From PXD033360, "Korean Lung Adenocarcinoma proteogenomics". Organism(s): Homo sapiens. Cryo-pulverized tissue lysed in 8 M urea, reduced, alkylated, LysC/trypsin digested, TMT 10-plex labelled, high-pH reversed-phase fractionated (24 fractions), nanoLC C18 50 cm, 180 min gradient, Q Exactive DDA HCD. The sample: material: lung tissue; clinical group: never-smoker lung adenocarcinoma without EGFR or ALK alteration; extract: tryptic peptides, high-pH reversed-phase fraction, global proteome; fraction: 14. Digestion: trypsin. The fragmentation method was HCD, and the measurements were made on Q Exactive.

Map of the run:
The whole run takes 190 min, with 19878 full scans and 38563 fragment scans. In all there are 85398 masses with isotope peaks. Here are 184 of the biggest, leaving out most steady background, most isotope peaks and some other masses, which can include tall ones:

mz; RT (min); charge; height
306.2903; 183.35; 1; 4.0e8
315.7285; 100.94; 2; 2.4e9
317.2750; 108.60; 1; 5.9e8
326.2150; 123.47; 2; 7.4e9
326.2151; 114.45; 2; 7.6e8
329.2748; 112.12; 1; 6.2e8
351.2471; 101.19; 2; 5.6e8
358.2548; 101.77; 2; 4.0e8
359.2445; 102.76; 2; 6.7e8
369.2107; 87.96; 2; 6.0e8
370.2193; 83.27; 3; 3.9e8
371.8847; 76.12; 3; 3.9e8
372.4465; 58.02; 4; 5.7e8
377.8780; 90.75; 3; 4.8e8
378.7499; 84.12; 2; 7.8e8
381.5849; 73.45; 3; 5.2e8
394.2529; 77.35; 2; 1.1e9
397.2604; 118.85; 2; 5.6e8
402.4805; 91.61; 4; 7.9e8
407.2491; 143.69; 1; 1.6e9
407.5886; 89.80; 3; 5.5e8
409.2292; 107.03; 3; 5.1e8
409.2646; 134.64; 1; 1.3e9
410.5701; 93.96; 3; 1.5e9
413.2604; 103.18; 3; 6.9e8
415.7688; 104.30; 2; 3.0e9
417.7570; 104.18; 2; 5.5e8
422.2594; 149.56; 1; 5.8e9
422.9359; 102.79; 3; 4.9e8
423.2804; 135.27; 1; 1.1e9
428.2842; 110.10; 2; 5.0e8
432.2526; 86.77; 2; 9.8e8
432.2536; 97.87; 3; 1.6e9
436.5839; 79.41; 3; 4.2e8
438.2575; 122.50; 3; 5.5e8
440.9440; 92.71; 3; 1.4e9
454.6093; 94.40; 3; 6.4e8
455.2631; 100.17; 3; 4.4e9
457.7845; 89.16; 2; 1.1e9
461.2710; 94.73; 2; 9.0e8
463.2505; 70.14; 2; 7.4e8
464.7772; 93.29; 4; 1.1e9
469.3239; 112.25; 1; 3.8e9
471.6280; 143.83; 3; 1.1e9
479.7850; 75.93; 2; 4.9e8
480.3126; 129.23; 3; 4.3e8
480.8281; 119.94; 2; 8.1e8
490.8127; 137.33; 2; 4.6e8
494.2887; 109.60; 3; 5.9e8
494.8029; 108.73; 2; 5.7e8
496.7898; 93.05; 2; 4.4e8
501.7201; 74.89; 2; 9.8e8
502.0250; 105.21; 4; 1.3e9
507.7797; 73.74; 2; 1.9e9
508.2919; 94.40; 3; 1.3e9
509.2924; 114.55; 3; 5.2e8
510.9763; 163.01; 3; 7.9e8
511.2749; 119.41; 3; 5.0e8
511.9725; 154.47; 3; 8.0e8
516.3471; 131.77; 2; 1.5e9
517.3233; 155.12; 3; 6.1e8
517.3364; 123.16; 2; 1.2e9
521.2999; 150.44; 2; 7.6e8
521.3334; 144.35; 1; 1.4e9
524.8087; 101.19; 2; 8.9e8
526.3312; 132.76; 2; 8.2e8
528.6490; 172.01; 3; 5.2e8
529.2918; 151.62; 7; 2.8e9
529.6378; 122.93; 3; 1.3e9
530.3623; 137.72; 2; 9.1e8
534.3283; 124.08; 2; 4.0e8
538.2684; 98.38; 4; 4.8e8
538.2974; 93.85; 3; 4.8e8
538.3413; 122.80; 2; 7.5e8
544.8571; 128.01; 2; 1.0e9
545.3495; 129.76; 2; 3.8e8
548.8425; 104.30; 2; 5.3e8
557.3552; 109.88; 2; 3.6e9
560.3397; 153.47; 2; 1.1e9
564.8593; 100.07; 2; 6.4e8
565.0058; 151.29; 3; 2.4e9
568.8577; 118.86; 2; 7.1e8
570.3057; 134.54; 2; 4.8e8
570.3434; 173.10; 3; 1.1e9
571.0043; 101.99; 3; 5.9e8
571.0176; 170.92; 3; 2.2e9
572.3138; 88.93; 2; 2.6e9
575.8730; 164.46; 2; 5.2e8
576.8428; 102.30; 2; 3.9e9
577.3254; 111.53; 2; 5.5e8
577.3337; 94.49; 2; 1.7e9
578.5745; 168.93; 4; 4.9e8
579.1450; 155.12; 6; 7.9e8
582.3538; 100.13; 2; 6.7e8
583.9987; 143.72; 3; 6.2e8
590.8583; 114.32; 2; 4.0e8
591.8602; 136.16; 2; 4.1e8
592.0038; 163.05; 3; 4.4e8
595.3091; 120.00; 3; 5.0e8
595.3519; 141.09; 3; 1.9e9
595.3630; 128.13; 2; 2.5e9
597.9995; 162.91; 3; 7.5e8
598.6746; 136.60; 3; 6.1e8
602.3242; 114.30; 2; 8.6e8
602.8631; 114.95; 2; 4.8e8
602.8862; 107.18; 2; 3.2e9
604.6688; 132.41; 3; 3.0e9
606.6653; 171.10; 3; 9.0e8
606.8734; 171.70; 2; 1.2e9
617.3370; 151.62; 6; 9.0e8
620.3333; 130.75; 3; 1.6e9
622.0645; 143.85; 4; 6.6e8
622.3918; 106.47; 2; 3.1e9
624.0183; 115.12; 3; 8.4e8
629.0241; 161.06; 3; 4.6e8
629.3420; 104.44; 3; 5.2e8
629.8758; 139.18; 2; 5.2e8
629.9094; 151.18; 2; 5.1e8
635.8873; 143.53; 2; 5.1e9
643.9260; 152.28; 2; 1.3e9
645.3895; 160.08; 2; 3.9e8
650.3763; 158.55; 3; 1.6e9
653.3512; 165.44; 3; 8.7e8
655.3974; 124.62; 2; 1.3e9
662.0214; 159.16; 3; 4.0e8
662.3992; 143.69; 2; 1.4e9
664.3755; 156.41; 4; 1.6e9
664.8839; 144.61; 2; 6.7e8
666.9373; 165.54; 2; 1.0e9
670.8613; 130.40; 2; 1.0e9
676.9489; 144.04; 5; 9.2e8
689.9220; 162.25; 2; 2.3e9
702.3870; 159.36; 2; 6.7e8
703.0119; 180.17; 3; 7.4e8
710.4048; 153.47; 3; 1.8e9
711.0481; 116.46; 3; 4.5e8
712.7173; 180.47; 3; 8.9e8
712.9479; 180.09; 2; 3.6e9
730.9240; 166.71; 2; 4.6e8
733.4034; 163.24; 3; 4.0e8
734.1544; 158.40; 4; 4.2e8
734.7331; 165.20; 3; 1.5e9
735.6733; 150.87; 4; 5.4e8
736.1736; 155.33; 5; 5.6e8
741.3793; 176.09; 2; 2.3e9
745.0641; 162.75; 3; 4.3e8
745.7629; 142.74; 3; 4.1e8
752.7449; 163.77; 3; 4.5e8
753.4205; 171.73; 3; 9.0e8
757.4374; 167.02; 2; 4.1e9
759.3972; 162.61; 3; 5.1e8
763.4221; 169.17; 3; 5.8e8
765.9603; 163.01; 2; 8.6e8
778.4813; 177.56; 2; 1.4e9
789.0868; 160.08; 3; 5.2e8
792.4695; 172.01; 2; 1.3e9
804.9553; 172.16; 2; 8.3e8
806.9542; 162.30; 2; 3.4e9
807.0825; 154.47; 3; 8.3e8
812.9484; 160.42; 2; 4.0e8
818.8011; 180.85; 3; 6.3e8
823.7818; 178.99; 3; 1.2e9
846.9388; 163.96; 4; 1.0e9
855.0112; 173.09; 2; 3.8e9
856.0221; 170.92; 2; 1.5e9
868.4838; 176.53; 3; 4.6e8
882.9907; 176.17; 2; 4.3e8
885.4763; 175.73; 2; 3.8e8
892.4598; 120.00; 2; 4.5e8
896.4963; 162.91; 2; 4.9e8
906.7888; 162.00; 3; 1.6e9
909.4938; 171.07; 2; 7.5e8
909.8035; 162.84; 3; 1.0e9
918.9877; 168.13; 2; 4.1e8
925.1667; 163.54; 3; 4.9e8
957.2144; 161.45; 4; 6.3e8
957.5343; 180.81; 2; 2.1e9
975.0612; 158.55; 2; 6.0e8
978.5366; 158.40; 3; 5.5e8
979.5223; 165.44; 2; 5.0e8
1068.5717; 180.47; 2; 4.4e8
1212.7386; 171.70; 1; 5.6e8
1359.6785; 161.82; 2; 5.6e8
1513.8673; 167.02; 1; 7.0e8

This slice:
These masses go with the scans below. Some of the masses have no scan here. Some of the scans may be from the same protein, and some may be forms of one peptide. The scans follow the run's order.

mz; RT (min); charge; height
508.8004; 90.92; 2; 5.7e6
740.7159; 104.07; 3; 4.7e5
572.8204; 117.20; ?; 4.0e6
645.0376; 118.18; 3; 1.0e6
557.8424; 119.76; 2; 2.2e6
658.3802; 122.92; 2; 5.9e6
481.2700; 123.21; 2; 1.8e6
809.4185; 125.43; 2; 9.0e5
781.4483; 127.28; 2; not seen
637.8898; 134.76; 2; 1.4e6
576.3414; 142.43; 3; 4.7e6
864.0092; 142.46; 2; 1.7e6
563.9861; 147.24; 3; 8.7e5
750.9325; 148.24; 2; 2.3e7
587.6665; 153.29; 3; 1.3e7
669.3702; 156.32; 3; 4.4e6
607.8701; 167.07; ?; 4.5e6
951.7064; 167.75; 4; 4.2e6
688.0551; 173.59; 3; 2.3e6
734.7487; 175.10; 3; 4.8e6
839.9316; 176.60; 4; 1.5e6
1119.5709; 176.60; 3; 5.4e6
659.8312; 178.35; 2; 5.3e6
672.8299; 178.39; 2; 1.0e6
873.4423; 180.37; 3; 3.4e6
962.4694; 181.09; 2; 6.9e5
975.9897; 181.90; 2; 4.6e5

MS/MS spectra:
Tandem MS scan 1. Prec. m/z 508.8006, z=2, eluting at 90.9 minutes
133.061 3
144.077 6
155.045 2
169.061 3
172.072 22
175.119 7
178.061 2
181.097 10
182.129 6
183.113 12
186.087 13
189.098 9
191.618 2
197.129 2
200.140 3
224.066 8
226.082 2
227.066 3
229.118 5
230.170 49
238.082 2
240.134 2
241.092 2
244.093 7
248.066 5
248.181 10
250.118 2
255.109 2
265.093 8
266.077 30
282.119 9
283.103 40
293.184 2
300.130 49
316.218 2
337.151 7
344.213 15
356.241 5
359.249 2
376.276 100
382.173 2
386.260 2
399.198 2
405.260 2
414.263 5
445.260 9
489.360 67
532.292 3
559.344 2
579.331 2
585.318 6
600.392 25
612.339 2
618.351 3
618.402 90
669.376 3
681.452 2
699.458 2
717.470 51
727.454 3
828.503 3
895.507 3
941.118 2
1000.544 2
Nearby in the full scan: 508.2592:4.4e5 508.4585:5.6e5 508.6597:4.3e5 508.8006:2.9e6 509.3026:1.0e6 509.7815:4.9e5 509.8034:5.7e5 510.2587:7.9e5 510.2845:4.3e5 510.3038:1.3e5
ID: NGQVEIK[+229.1629]
Reliability: 98%
Source protein: C4b-binding protein alpha chain (C4BPA, P04003)
Marked peaks: y1 376.276, y3 618.402, y2 489.360, y4 717.470, b3 300.130, cleaved tag 230.170, b3-NH3 283.103, y3-H2O 600.392, b2 172.072, internal-GQ 186.087, b3-H2O 282.119, a2 144.077, internal-VE 229.118, y5-H2O^2+ 414.263, y5-NH3 828.503, b4 399.198, b2-NH3 155.045, y1-NH3 359.249, y4-H2O 699.458, b4-NH3 382.173

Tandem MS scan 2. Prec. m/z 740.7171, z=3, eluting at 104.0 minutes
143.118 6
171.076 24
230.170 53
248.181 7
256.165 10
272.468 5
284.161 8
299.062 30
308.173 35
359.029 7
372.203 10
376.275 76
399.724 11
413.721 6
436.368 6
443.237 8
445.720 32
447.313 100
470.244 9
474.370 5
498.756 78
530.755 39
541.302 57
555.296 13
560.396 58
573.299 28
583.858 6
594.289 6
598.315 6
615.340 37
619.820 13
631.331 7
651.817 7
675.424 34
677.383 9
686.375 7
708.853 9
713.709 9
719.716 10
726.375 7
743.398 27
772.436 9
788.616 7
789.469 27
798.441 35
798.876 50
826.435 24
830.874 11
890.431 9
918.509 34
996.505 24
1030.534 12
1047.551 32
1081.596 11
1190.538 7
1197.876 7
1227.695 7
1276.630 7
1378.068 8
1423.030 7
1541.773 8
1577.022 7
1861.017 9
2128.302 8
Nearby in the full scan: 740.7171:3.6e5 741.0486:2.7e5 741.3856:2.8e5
ID: [+229.1629]-RGGDAGM[+15.9949]P[+15.9949]GIEENDLAK[+229.1629]
Reliability: 75%
Lower-ranked matches: another sequence or form - 25%
Source protein: Protein GOLM2 (GOLM2, Q6P4E1), if the peptide is right
Marked peaks: y2 447.313, y1 376.275, y3 560.396, cleaved tag 230.170, b9^2+ 530.755, b4 615.340, b4^2+ 308.173, y6 918.509, y4 675.424, b7^2+ 445.720, y7 1047.551, b6 743.398, y5 789.469, internal-P[+15.9949]G 171.076, b9-CH4SO 996.505, b7-CH4SO 826.435, b14^2+ 830.874, b6^2+ 372.203, y5-NH3 772.436, b7 890.431, internal-P[+15.9949]GI 284.161, b5 686.375, b6-NH3 726.375, b11^2+ 651.817, b4-NH3 598.315

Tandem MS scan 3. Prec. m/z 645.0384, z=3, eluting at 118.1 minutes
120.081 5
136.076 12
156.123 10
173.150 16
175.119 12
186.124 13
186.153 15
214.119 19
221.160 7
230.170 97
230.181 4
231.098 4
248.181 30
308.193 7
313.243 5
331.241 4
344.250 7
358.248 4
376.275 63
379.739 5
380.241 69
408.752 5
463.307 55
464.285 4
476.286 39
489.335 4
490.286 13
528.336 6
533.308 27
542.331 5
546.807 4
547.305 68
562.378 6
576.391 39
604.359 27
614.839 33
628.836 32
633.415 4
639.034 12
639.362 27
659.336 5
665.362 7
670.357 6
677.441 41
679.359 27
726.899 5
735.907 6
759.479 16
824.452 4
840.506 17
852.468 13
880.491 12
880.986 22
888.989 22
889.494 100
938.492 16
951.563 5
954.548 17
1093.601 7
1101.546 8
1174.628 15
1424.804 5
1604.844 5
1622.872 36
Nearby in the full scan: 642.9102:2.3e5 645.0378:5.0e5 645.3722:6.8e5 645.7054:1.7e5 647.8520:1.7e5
ID: [+229.1629]-GK[+229.1629]DGYNYTLSK[+229.1629]
Reliability: 99%
Source protein: Protein S100-A11 (S100A11, P31949)
Marked peaks: cleaved tag 230.170, b3^2+ 380.241, b6^2+ 547.305, y1 376.275, y2 463.307, y4 677.441, y3 576.391, b7^2+ 628.836, b8^2+ 679.359, precursor-NH3^3+ 639.362, y5 840.506, y6 954.548, b3 759.479, y8 1174.628, b5^2+ 490.286, imm. Y 136.076, precursor-H2O^3+ 639.034, b6 1093.601, b8-H2O^2+ 670.357, b9^2+ 735.907, b4^2+ 408.752, b9-H2O^2+ 726.899

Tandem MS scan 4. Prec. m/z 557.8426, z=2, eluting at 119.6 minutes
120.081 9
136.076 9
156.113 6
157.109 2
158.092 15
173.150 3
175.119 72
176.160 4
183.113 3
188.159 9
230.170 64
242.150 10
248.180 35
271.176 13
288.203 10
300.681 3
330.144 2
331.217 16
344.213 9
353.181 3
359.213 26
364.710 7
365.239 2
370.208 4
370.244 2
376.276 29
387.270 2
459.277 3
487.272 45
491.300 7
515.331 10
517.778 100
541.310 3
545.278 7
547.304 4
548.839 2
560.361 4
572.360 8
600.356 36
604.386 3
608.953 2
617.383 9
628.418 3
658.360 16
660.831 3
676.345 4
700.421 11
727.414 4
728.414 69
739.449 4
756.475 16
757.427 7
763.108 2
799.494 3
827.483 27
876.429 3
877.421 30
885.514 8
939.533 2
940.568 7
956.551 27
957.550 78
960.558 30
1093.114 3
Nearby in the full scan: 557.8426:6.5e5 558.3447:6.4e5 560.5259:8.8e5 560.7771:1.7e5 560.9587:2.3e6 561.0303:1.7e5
ID: [+229.1629]-EQLQVLR
Reliability: 99%
Source protein: Engulfment and cell motility protein 3 (ELMO3, Q96BJ8)
Marked peaks: y1 175.119, b4 728.414, cleaved tag 230.170, b2 487.272, b3 600.356, b5 827.483, b1 359.213, a1 331.217, y6 756.475, y1-NH3 158.092, y2-NH3 271.176, a4 700.421, y4 515.331, y2 288.203, internal-QL 242.150, a3 572.360, b6 940.568, internal-QLQ 370.208, y6-NH3 739.449, a2 459.277, y5 628.418, y1-H2O 157.109, y3 387.270, precursor-H2O^2+ 548.839, y3-NH3 370.244

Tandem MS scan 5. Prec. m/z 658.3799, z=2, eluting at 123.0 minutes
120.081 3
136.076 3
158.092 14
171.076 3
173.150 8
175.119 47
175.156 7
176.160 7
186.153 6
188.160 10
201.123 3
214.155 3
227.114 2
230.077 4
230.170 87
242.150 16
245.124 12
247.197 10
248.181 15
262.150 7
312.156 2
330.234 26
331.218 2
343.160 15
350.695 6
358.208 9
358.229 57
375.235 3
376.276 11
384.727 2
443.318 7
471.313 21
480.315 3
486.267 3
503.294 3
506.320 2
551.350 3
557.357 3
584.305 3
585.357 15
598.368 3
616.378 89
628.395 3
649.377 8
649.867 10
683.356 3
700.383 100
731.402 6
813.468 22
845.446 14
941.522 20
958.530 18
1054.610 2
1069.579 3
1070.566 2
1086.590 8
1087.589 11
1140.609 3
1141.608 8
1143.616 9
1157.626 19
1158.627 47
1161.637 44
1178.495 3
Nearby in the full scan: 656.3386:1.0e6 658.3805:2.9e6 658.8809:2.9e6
ID: [+229.1629]-QINDIQLSR
Reliability: 99%
Source protein: Eukaryotic translation initiation factor 3 subunit I (EIF3I, Q13347)
Marked peaks: b4 700.383, y5 616.378, cleaved tag 230.170, b1 358.229, y1 175.119, a1 330.234, b5 813.468, b2 471.313, b6 941.522, y8 958.530, internal-IQ 242.150, b3 585.357, internal-IND 343.160, y7 845.446, y1-NH3 158.092, y2-NH3 245.124, precursor-NH3^2+ 649.867, y3-NH3 358.208, precursor-H2O^2+ 649.377, y2 262.150, a2 443.318, y6 731.402, internal-ND 230.077, internal-IQ-CO 214.155, y4 503.294, y3 375.235, b4-NH3 683.356, y4-NH3 486.267, internal-LS 201.123, y5-H2O 598.368, a3 557.357, b7 1054.610

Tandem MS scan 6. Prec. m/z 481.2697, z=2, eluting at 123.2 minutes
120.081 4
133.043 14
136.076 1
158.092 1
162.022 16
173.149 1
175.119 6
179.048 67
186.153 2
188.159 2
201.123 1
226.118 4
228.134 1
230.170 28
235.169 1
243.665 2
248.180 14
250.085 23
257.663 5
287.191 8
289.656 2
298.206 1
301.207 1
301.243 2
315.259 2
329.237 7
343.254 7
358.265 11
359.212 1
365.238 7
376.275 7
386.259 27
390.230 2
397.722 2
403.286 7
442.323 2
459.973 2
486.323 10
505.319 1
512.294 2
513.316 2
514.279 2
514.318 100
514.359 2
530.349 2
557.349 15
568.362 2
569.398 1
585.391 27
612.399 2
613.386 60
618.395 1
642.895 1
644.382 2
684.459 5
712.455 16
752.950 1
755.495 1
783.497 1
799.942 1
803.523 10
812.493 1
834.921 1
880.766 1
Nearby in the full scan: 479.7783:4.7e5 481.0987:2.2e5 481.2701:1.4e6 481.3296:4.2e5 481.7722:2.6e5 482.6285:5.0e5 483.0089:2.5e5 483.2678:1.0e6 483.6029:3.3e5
ID: [+229.1629]-GVQVVAC[+57.0215]
Reliability: 98%
Source protein: Peroxiredoxin-5, mitochondrial (PRDX5, P30044)
Marked peaks: b3 514.318, y1 179.048, b4 613.386, cleaved tag 230.170, b2 386.259, a4 585.391, y2 250.085, b5 712.455, imm. C(cam) 133.043, a2 358.265, a3 486.323, b1 287.191, a5 684.459, b6 783.497, internal-VQ 228.134, a6 755.495

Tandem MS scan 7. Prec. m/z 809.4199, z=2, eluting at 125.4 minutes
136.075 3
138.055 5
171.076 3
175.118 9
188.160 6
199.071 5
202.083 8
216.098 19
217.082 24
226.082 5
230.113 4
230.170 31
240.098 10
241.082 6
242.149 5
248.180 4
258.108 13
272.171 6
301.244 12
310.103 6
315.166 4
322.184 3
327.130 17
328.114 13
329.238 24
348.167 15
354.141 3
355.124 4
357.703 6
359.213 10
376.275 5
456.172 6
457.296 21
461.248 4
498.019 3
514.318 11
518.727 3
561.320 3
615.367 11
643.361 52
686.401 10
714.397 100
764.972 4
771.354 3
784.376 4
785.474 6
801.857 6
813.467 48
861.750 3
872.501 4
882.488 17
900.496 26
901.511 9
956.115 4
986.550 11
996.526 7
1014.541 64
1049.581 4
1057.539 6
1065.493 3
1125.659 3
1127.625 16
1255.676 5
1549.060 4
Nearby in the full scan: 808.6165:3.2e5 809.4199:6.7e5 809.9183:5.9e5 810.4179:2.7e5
ID: [+229.1629]-VQGEAVSNIQENT
Reliability: 99%
Source protein: Nascent polypeptide-associated complex subunit alpha (NACA, Q13765) (or a close relative)
Marked peaks: b5 714.397, b8 1014.541, b4 643.361, b6 813.467, cleaved tag 230.170, b7 900.496, b1 329.238, y2-NH3 217.082, b2 457.296, y2-H2O 216.098, b7-H2O 882.488, b9 1127.625, internal-QE 258.108, a1 301.244, a4 615.367, b3 514.318, a8 986.550, internal-QE-H2O 240.098, a5 686.401, internal-SN 202.083, b8-H2O 996.526, a6 785.474, internal-IQ 242.149, b10 1255.676, a7 872.501, internal-QE-CO 230.113, internal-SNI 315.166

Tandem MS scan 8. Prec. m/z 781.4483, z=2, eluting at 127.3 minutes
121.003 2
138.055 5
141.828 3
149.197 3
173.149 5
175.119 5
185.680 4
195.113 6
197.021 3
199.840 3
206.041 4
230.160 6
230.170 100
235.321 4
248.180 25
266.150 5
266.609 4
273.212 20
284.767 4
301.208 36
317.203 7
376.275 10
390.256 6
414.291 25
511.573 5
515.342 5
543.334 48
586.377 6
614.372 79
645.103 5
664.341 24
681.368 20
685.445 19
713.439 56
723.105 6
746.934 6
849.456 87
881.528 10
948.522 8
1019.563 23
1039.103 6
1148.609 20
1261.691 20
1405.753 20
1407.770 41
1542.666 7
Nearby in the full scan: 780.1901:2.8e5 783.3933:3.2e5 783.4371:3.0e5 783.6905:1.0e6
ID: [+229.1629]-ALEAVPAPPASGPR
Reliability: 99%
Source protein: Beta/gamma crystallin domain-containing protein 1 (CRYBG1, Q9Y4K1)
Marked peaks: cleaved tag 230.170, y9 849.456, b4 614.372, b5 713.439, b3 543.334, b1 301.208, b2 414.291, y7-NH3 664.341, y11 1019.563, a1 273.212, y7 681.368, y13 1261.691, y12 1148.609, a5 685.445, b7 881.528, y10 948.522, a4 586.377, internal-PP 195.113, y1 175.119, a3 515.342, internal-PAP 266.150

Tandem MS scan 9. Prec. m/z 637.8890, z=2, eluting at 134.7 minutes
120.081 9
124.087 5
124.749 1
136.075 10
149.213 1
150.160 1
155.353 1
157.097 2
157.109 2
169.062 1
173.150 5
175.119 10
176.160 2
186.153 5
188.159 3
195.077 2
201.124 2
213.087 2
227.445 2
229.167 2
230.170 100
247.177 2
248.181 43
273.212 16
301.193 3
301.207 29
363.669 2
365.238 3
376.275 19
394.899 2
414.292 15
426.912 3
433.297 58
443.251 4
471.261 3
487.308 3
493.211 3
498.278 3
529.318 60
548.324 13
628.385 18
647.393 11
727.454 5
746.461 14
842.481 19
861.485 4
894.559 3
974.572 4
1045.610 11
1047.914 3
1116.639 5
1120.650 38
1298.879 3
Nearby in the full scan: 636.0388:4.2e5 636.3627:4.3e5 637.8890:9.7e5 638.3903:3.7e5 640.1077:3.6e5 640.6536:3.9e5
ID: [+229.1629]-ALDVVDGK[+229.1629]
Reliability: 99%
Source protein: Beta/gamma crystallin domain-containing protein 1 (CRYBG1, Q9Y4K1)
Marked peaks: cleaved tag 230.170, b3 529.318, y2 433.297, b1 301.207, b6 842.481, y1 376.275, b4 628.385, a1 273.212, b2 414.292, y5 746.461, y3 548.324, y4 647.393, b5 727.454, y6 861.485, y7 974.572

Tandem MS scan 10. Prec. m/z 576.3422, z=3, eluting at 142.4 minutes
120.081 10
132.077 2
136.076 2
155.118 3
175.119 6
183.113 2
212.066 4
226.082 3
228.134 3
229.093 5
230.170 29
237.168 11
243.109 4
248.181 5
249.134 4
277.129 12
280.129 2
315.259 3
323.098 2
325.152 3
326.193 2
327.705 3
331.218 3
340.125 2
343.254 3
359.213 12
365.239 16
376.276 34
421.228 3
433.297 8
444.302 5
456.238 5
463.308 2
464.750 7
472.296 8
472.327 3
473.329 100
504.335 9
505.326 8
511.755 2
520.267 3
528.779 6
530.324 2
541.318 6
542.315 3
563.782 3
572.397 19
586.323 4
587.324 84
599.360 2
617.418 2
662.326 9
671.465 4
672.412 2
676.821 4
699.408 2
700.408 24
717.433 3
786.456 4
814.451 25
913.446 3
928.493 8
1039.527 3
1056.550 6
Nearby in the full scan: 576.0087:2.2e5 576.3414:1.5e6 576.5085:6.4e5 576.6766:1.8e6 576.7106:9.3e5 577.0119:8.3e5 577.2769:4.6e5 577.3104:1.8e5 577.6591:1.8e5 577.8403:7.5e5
ID: [+229.1629]-ELDINNQVVPK[+229.1629]
Reliability: 99%
Source protein: Protein GOLM2 (GOLM2, Q6P4E1)
Marked peaks: y2 473.329, b3 587.324, y1 376.276, cleaved tag 230.170, b5 814.451, b4 700.408, y3 572.397, b1 359.213, y2^2+ 237.168, b6 928.493, b2 472.296, b7 1056.550, a2 444.302, internal-NN 229.093, y4 671.465, a5 786.456, internal-NQ 243.109, a1 331.218, b7-NH3 1039.527, internal-IN 228.134, a4 672.412

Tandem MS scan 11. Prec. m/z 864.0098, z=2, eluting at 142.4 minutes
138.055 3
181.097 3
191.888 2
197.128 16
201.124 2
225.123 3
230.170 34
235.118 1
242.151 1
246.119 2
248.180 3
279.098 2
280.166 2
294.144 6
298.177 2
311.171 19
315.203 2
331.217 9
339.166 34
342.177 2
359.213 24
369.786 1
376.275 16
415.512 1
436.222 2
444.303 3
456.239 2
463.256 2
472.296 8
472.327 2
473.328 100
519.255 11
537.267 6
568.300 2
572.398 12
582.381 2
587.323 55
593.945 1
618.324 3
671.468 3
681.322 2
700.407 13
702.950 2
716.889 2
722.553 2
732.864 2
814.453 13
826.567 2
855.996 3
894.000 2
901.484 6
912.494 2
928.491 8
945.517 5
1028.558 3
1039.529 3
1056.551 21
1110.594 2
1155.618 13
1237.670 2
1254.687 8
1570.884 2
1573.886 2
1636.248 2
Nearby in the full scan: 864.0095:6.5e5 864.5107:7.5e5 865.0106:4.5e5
The same neutral mass as scan 10, at another charge and at about the same time. Shared peaks include scan 10's b4, b5, b6, b7, y1, y2, y3 and y4.
ID: [+229.1629]-ELDINNQVVPK[+229.1629]
Reliability: 99%
Source protein: Protein GOLM2 (GOLM2, Q6P4E1)
Marked peaks: y2 473.328, b3 587.323, cleaved tag 230.170, b1 359.213, b7 1056.551, internal-VP 197.128, y1 376.275, b8 1155.618, b4 700.407, b5 814.453, y3 572.398, a1 331.217, b2 472.296, b9 1254.687, b6 928.491, b7-NH3 1039.529, a7 1028.558, a2 444.303, y4 671.468, b9-NH3 1237.670, internal-INN 342.177

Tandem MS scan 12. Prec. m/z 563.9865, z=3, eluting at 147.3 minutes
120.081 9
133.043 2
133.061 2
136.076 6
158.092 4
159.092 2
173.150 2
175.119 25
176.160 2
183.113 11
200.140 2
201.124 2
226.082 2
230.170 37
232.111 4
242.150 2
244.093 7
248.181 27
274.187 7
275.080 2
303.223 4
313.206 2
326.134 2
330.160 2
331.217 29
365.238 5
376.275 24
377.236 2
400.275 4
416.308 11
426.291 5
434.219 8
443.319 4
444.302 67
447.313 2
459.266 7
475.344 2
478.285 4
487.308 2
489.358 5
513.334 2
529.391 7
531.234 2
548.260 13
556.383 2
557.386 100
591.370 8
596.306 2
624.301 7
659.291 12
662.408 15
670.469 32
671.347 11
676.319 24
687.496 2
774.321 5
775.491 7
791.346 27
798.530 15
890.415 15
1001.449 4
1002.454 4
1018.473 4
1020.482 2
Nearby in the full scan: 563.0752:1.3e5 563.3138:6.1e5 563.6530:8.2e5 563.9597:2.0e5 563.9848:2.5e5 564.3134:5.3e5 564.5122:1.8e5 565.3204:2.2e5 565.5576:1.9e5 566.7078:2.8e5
ID: [+229.1629]-TILLQVDQNC[+57.0215]VR picked at isotope +2
Reliability: 99%
Source protein: UV radiation resistance-associated gene protein (UVRAG, Q9P2Y5)
Marked peaks: b3 557.386, b2 444.302, cleaved tag 230.170, b4 670.469, b1 331.217, y6 791.346, y1 175.119, y5 676.319, b5 798.530, y7 890.415, y4 548.260, y5-NH3 659.291, a2 416.308, y3 434.219, internal-DQ 244.093, a3 529.391, y2 274.187, y6-NH3 774.321, b2-H2O 426.291, y8-NH3 iso1 1002.454, y1-NH3 158.092, a1 303.223, y8 1018.473, y8-NH3 1001.449, imm. C(cam) 133.043, y4-NH3 531.234, internal-LQ 242.150, internal-NC[+57.0215] 275.080

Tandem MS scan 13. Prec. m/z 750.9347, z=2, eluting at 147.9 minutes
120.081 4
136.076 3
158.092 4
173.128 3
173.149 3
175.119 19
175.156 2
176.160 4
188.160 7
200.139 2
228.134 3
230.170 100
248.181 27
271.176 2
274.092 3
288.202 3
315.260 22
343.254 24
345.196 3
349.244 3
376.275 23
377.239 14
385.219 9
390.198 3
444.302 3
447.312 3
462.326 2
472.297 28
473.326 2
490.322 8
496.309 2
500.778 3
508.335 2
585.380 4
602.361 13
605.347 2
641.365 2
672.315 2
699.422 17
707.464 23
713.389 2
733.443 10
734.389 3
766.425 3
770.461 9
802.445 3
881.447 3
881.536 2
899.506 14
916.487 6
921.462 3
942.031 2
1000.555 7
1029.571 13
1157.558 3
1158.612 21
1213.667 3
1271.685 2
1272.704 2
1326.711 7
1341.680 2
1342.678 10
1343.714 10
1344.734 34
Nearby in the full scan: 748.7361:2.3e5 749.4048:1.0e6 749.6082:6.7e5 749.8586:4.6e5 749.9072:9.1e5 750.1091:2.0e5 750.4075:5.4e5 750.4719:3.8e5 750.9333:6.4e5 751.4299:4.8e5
ID: [+229.1629]-IELNAETVNLR
Reliability: 99%
Source protein: Beta/gamma crystallin domain-containing protein 1 (CRYBG1, Q9Y4K1)
Marked peaks: cleaved tag 230.170, b2 472.297, b1 343.254, a1 315.260, y10 1158.612, y1 175.119, b4 699.422, b6 899.506, y9 1029.571, y5 602.361, y3-NH3 385.219, b5 770.461, b7 1000.555, y8 916.487, y1-NH3 158.092, b3 585.380, a2 444.302, y7 802.445, y2 288.202, b9 1213.667, y2-NH3 271.176, y6-H2O 713.389

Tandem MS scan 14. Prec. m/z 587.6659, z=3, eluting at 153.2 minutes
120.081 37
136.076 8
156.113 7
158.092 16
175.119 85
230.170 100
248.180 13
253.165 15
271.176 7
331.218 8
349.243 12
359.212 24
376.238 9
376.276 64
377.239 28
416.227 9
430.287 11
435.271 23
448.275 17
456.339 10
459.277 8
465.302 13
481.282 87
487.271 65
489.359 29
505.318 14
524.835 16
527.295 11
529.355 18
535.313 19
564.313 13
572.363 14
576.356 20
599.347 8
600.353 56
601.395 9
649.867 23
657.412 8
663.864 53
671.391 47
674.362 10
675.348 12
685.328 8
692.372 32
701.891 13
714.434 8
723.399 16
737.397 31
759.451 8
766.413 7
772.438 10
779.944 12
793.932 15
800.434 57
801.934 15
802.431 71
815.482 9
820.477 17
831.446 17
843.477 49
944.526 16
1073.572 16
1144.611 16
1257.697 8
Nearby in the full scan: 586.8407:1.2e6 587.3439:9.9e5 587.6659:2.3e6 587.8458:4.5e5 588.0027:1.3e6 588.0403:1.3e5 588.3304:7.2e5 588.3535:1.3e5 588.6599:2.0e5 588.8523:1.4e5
ID: [+229.1629]-EQLAELRQEFLR
Reliability: 99%
Source protein: Protein GOLM2 (GOLM2, Q6P4E1)
Marked peaks: cleaved tag 230.170, y7^2+ 481.282, y1 175.119, b2 487.271, b5 800.434, b3 600.353, b9^2+ 663.864, b4 671.391, imm. F 120.081, y5 692.372, b10^2+ 737.397, b1 359.212, y3 435.271, b7^2+ 535.313, y6-NH3 831.446, y1-NH3 158.092, y7-NH3 944.526, y8-NH3 1073.572, y9-NH3 1144.611, b11^2+ 793.932, a3 572.363, y11^2+ 701.891, y4 564.313, y5-NH3 675.348, internal-ELRQ 527.295, y5-H2O 674.362, a5 772.438, y6-NH3^2+ 416.227, y10-NH3 1257.697, a1 331.218, b8^2+ 599.347, a2 459.277, y2-NH3 271.176

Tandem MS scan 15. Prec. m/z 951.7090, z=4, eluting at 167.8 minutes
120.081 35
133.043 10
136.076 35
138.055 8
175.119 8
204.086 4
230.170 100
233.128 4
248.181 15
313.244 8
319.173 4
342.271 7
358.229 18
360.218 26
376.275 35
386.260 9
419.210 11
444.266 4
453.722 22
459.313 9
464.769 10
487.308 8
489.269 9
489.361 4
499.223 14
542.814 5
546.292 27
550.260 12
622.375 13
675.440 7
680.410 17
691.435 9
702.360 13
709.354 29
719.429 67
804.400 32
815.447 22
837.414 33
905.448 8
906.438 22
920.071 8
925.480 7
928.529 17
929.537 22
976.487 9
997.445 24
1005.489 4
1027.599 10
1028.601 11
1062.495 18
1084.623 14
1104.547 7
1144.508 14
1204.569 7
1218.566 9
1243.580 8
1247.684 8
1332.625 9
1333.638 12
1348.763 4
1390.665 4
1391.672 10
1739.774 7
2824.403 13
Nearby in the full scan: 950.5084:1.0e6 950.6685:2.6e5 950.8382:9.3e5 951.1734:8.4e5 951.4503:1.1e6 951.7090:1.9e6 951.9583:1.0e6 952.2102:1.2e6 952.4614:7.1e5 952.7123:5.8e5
ID: [+229.1629]-QMGYQC[+57.0215]FVSFFDLRDPSQIDNNEPYM[+15.9949]K[+229.1629]
Reliability: 90%
Source protein: Eukaryotic translation initiation factor 3 subunit I (EIF3I, Q13347)
Marked peaks: cleaved tag 230.170, y4-CH4SO 719.429, y1 376.275, imm. F 120.081, imm. Y 136.076, b5 837.414, b4 709.354, b3 546.292, b6 997.445, b15^2+ 1062.495, b1 358.229, b7 1144.508, y3-CH4SO 622.375, imm. C(cam) 133.043, b2 489.269, b18^2+ 1218.566, y2-CH4SO 459.313, b20^2+ 1332.625, b8 1243.580, b12 1739.774

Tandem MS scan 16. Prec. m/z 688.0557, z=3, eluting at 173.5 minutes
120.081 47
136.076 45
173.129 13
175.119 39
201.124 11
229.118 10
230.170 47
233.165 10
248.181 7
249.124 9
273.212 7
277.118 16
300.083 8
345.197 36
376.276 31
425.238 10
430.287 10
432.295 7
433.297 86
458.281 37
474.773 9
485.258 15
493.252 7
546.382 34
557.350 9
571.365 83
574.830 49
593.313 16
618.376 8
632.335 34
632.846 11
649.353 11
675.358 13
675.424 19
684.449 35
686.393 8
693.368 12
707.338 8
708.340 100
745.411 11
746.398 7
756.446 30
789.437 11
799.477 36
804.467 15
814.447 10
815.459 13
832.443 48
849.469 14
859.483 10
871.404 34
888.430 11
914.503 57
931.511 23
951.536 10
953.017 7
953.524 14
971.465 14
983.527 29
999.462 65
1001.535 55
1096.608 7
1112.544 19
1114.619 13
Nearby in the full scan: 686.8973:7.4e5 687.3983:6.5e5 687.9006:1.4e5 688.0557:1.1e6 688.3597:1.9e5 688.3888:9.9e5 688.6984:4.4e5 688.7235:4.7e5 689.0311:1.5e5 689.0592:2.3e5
ID: [+229.1629]-DLLLDDSLVSIFGNRR
Reliability: 99%
Source protein: Peroxiredoxin-5, mitochondrial (PRDX5, P30044)
Marked peaks: b3 571.365, b6 914.503, b7 1001.535, y10^2+ 574.830, y7-NH3 832.443, imm. F 120.081, cleaved tag 230.170, y1 175.119, b2 458.281, b5 799.477, b1 345.197, b4 684.449, b7-H2O 983.527, y8-NH3 931.511, y4-NH3 485.258, y7 849.469, b8 1114.619, internal-SL-CO 173.129, y6-NH3 745.411, internal-SL 201.124, y5 649.353, y7^2+ 425.238, internal-LD 229.118, a2 430.287, y15^2+ 859.483, y8^2+ 474.773, b8-H2O 1096.608, y13^2+ 746.398

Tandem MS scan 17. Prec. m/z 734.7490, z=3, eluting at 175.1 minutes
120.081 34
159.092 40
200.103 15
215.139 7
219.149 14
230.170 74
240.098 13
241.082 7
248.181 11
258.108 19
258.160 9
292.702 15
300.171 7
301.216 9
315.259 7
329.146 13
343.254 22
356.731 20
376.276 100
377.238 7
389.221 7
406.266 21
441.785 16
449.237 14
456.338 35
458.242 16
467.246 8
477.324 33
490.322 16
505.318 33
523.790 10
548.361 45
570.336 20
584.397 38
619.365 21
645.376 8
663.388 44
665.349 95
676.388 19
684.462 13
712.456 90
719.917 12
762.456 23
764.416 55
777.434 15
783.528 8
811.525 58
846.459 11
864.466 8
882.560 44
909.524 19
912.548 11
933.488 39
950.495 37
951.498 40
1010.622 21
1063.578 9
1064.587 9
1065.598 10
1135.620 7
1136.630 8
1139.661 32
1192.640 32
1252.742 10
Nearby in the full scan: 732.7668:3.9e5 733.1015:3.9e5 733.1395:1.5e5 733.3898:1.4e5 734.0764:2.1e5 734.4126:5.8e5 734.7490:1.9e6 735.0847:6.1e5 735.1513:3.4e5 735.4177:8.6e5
ID: [+229.1629]-LIQQVAQEIWVC[+57.0215]EK[+229.1629]
Reliability: 99%
Source protein: ATP-binding cassette sub-family F member 2 (ABCF2, Q9UG63)
Marked peaks: y1 376.276, y3 665.349, b4 712.456, cleaved tag 230.170, b5 811.525, y4 764.416, b6 882.560, imm. W 159.092, y5 iso1 951.498, b3 584.397, y5 950.495, b2 456.338, y2 505.318, b8 1139.661, b1 343.254, b7 1010.622, internal-QE 258.108, internal-AQ 200.103, internal-QE-H2O 240.098, internal-AQE 329.146, a4 684.462, b9 1252.742, y6 iso2 1065.598, y6 iso1 1064.587, y6 1063.578, a5 783.528, a1 315.259, internal-IW 300.171

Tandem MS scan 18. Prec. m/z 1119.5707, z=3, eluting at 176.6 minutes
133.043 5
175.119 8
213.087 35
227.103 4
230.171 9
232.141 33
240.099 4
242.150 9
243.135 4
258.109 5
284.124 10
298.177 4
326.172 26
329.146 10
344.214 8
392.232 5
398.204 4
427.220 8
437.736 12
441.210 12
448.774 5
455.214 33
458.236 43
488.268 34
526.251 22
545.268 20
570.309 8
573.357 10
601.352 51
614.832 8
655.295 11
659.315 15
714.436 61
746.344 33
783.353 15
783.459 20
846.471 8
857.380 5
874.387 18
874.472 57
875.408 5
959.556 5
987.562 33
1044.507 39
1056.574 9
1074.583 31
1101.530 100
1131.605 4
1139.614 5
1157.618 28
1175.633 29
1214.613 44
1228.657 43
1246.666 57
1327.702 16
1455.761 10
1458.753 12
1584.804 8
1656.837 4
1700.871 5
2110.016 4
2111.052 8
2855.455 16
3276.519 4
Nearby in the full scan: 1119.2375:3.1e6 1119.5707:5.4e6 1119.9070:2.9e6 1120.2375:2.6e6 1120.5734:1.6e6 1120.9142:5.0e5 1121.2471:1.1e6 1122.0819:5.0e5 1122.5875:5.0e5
ID: [+229.1629]-NGSILC[+57.0215]LSTAPDLEAEQLLGGLQSNSPEGR picked at isotope +1
Reliability: 99%
Source protein: Engulfment and cell motility protein 3 (ELMO3, Q96BJ8)
Marked peaks: y11 1101.530, b5 714.436, b6 874.472, b10 1246.666, b4 601.352, y12 1214.613, y4 458.236, b10-H2O 1228.657, y10 1044.507, internal-PD 213.087, b3 488.268, b7 987.562, y2 232.141, internal-PDLE 455.214, y7 746.344, b8 1074.583, b9 1175.633, b9-H2O 1157.618, internal-PDL 326.172, internal-PDLEA 526.251, y5 545.268, y13 1327.702, y6 659.315, y4-NH3 441.210, b12 1458.753, internal-PDLEAE 655.295, internal-AEQ 329.146, y14 1455.761, a4 573.357, internal-APD 284.124, internal-QL 242.150, cleaved tag 230.171, b8-H2O 1056.574, y1 175.119, b1 344.214, y15 1584.804, a6 846.471, imm. C(cam) 133.043, internal-EQ 258.109, y8-NH3 857.380, a7 959.556, b14 1700.871, internal-LE 243.135, internal-EQ-H2O 240.099, internal-PE 227.103

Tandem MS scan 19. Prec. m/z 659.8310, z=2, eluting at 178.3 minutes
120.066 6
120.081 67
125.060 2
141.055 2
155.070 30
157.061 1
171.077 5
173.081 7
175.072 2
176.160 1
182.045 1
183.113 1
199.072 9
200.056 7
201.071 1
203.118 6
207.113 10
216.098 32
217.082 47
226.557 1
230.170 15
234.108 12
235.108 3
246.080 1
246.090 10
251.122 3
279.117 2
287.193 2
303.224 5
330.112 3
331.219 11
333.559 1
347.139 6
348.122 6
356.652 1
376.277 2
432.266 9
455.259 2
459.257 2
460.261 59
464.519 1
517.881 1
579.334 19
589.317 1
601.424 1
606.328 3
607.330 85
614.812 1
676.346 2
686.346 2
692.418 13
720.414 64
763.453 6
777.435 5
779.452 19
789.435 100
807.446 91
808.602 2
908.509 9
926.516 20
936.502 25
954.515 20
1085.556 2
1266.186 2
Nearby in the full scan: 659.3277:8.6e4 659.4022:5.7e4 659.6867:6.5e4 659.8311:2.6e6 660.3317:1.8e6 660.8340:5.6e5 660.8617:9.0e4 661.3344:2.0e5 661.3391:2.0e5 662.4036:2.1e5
ID: [+229.1629]-TEFLSFMNT
Reliability: 99%
Source protein: Protein S100-A11 (S100A11, P31949)
Marked peaks: b5-H2O 789.435, b5 807.446, b3 607.330, imm. F 120.081, b4 720.414, b2 460.261, y2-NH3 217.082, y2-H2O 216.098, b6-H2O 936.502, a6 926.516, b6 954.515, a3 579.334, a5 779.452, cleaved tag 230.170, a4 692.418, y2 234.108, b1 331.219, internal-SF-CO 207.113, internal-MN 246.090, a2 432.266, y3-NH3 348.122, y1 120.066, y3-H2O 347.139, a1 303.224, internal-FM-CO 251.122, internal-SF 235.108, b7 1085.556, internal-FM 279.117, b3-H2O 589.317

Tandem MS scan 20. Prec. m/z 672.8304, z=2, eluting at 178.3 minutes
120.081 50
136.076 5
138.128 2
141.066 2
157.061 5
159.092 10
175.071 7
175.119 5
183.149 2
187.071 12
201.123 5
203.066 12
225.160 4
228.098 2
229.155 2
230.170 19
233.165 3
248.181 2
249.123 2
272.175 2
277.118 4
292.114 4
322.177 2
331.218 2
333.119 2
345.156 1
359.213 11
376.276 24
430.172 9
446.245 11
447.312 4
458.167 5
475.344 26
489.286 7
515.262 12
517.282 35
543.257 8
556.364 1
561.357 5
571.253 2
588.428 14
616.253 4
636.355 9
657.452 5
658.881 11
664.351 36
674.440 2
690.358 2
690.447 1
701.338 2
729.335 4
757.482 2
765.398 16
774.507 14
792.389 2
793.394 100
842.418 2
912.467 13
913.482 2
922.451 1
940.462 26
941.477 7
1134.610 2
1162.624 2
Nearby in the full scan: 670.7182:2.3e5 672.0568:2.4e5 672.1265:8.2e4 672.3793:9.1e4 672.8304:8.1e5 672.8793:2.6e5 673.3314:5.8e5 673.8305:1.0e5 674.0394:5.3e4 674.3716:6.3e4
ID: no reliable match

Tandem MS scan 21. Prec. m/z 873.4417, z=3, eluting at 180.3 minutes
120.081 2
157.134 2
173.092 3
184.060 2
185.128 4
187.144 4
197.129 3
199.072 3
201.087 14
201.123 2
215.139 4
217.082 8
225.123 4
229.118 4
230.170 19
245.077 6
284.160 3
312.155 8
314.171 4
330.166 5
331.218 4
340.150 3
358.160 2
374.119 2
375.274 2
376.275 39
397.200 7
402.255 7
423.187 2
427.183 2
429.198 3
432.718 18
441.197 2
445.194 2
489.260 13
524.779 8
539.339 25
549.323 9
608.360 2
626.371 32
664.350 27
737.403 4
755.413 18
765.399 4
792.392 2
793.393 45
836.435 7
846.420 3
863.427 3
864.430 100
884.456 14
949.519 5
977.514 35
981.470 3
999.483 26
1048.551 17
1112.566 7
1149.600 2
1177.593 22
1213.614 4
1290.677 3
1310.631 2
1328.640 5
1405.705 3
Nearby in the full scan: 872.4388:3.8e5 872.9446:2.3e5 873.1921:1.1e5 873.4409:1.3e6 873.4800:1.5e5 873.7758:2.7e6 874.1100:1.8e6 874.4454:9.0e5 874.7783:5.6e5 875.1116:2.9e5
ID: [+229.1629]-TAFDEAIAELDTLS[+27.9949]EESYK[+229.1629]
Reliability: 90%
Source protein: 14-3-3 protein zeta/delta (YWHAZ, P63104)
Marked peaks: b6 864.430, b5 793.393, y1 376.275, b7 977.514, y3 626.371, b4 664.350, y6 999.483, y2 539.339, b9 1177.593, cleaved tag 230.170, y4 755.413, b8 1048.551, internal-EA 201.087, y5 884.456, b3 549.323, internal-LDT-H2O 312.155, internal-DT 217.082, a6 836.435, b2 402.255, y7 1112.566, internal-DE 245.077, internal-LDT 330.166, y9 1328.640, a7 949.519, internal-EAI 314.171, internal-LD 229.118, a5 765.399, y4-H2O 737.403, internal-TL 215.139, y8 1213.614, internal-TL-CO 187.144, b1 331.218, internal-AI 185.128, b11 1405.705, internal-TL-H2O 197.129, b6-H2O 846.420, internal-EA-CO 173.092, internal-DT-H2O 199.072, internal-ELD-H2O 340.150, y6-H2O 981.470, internal-DEAI 429.198, b10 1290.677, internal-ELD 358.160, internal-S[+27.9949]EE 374.119, internal-DTLS[+27.9949] 445.194, a9 1149.600, internal-LD-CO 201.123, y3-H2O 608.360, internal-AI-CO 157.134, imm. F 120.081, y9-H2O 1310.631

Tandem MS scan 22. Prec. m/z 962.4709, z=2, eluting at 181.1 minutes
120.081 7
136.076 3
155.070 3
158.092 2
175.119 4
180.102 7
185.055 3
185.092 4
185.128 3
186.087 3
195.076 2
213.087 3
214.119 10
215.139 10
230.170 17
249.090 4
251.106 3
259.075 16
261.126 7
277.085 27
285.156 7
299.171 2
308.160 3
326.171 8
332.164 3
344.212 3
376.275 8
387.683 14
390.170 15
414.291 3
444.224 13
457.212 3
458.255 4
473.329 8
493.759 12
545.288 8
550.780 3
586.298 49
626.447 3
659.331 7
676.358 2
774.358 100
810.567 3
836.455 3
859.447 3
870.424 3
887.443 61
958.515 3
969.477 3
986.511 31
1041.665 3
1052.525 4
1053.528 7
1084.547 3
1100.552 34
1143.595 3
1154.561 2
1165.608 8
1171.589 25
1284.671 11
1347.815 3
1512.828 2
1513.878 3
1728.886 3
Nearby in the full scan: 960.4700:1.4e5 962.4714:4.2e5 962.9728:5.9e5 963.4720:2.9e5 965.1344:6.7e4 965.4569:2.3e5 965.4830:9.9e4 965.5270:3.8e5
ID: [+229.1629]-NNSNDIVNAIM[+15.9949]ELTM
Reliability: 99%
Source protein: Nascent polypeptide-associated complex subunit alpha (NACA, Q13765)
Marked peaks: b5 774.358, b6 887.443, b8 1100.552, b7 986.511, internal-M[+15.9949]E 277.085, b9 1171.589, cleaved tag 230.170, internal-M[+15.9949]E-H2O 259.075, internal-IM[+15.9949]E 390.170, b10 1284.671, internal-VN 214.119, internal-LT 215.139, b3 545.288, b4 659.331, internal-IM[+15.9949] 261.126, internal-VNA 285.156, b2 458.255, internal-M[+15.9949]E-CO 249.090, internal-NA 186.087, internal-AIM[+15.9949] 332.164, b1 344.212, y2 251.106, a9 1143.595, internal-AI 185.128, a7 958.515, a6 859.447, b7-NH3 969.477, b9-NH3 1154.561, internal-NAI 299.171, internal-NA-CO 158.092

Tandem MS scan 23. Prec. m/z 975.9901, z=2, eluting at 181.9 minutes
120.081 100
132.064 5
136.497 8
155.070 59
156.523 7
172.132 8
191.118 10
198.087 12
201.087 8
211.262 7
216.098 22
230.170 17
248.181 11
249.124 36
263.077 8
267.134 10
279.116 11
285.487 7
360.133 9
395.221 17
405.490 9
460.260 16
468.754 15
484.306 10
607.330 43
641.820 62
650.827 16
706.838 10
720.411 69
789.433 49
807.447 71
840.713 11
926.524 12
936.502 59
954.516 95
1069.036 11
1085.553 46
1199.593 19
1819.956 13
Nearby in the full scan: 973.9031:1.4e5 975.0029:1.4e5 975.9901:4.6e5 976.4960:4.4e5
Against scan 19, the neutral mass is about 632.32 Da heavier. Recurring here: scan 19's b2, b3, b4, b5, b6 and b7.
ID: [+229.1629]-TEFLSFMNTELAAFT
Reliability: 99%
Source protein: Protein S100-A11 (S100A11, P31949)
Marked peaks: imm. F 120.081, b6 954.516, b5 807.447, b4 720.411, b6-H2O 936.502, b5-H2O 789.433, b7 1085.553, b3 607.330, y2-H2O 249.124, internal-NT 216.098, b8 1199.593, cleaved tag 230.170, b2 460.260, a6 926.524, internal-NT-H2O 198.087, internal-FM 279.116, y2 267.134

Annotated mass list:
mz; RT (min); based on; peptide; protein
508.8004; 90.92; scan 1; NGQVEIK[+229.1629]; C4BPA
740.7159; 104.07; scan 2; [+229.1629]-RGGDAGM[+15.9949]P[+15.9949]GIEENDLAK[+229.1629] (uncertain); GOLM2, if the peptide is right
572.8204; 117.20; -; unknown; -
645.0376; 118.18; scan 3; [+229.1629]-GK[+229.1629]DGYNYTLSK[+229.1629]; S100A11
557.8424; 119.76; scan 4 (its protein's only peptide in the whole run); [+229.1629]-EQLQVLR; ELMO3 (rests on one peptide)
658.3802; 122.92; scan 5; [+229.1629]-QINDIQLSR; EIF3I
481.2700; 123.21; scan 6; [+229.1629]-GVQVVAC[+57.0215]; PRDX5
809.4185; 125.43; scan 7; [+229.1629]-VQGEAVSNIQENT; NACA (or a close relative)
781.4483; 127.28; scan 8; [+229.1629]-ALEAVPAPPASGPR; CRYBG1
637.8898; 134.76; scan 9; [+229.1629]-ALDVVDGK[+229.1629]; CRYBG1
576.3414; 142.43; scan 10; [+229.1629]-ELDINNQVVPK[+229.1629]; GOLM2
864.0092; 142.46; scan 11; [+229.1629]-ELDINNQVVPK[+229.1629]; GOLM2
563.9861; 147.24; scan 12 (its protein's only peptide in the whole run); [+229.1629]-TILLQVDQNC[+57.0215]VR picked at isotope +2; UVRAG (rests on one peptide)
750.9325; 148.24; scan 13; [+229.1629]-IELNAETVNLR; CRYBG1
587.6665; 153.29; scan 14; [+229.1629]-EQLAELRQEFLR; GOLM2
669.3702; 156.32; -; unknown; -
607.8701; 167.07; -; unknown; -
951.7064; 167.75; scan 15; [+229.1629]-QMGYQC[+57.0215]FVSFFDLRDPSQIDNNEPYM[+15.9949]K[+229.1629]; EIF3I
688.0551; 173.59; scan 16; [+229.1629]-DLLLDDSLVSIFGNRR; PRDX5
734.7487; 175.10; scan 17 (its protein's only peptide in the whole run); [+229.1629]-LIQQVAQEIWVC[+57.0215]EK[+229.1629]; ABCF2 (rests on one peptide)
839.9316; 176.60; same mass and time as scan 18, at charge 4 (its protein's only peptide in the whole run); [+229.1629]-NGSILC[+57.0215]LSTAPDLEAEQLLGGLQSNSPEGR picked at isotope +1; ELMO3 (rests on one peptide)
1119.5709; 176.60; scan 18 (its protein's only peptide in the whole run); [+229.1629]-NGSILC[+57.0215]LSTAPDLEAEQLLGGLQSNSPEGR picked at isotope +1; ELMO3 (rests on one peptide)
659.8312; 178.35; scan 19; [+229.1629]-TEFLSFMNT; S100A11
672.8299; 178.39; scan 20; unknown; -
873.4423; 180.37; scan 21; [+229.1629]-TAFDEAIAELDTLS[+27.9949]EESYK[+229.1629]; YWHAZ
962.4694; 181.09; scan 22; [+229.1629]-NNSNDIVNAIM[+15.9949]ELTM; NACA
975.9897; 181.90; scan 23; [+229.1629]-TEFLSFMNTELAAFT; S100A11

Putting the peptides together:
- Scans 3, 19 and 23: 3 peptides of Protein S100-A11 (S100A11, P31949). These scans cover residues 26-51 of its 105 residues.
- Scans 4 and 18: 2 peptides of Engulfment and cell motility protein 3 (ELMO3, Q96BJ8). These scans cover residues 71-100 and 310-316 of its 720 residues.
- Scans 5 and 15: 2 peptides of Eukaryotic translation initiation factor 3 subunit I (EIF3I, Q13347). These scans cover residues 115-141 and 190-198 of its 325 residues.
- Scans 6 and 16: 2 peptides of Peroxiredoxin-5, mitochondrial (PRDX5, P30044). These scans cover residues 119-125 and 162-177 of its 214 residues.
- Scans 7 and 22: 2 peptides of Nascent polypeptide-associated complex subunit alpha (NACA, Q13765). These scans cover residues 145-157 and 201-215 of its 215 residues. 1 of the peptides could also come from a close relative.
- Scans 8, 9 and 13: 3 peptides of Beta/gamma crystallin domain-containing protein 1 (CRYBG1, Q9Y4K1). These scans cover residues 59-66, 521-534 and 1925-1935 of its 2131 residues.
- Scans 10, 11 and 14: 2 peptides of Protein GOLM2 (GOLM2, Q6P4E1). These scans cover residues 128-139 and 205-215 of its 436 residues. Scan 2 may belong here too.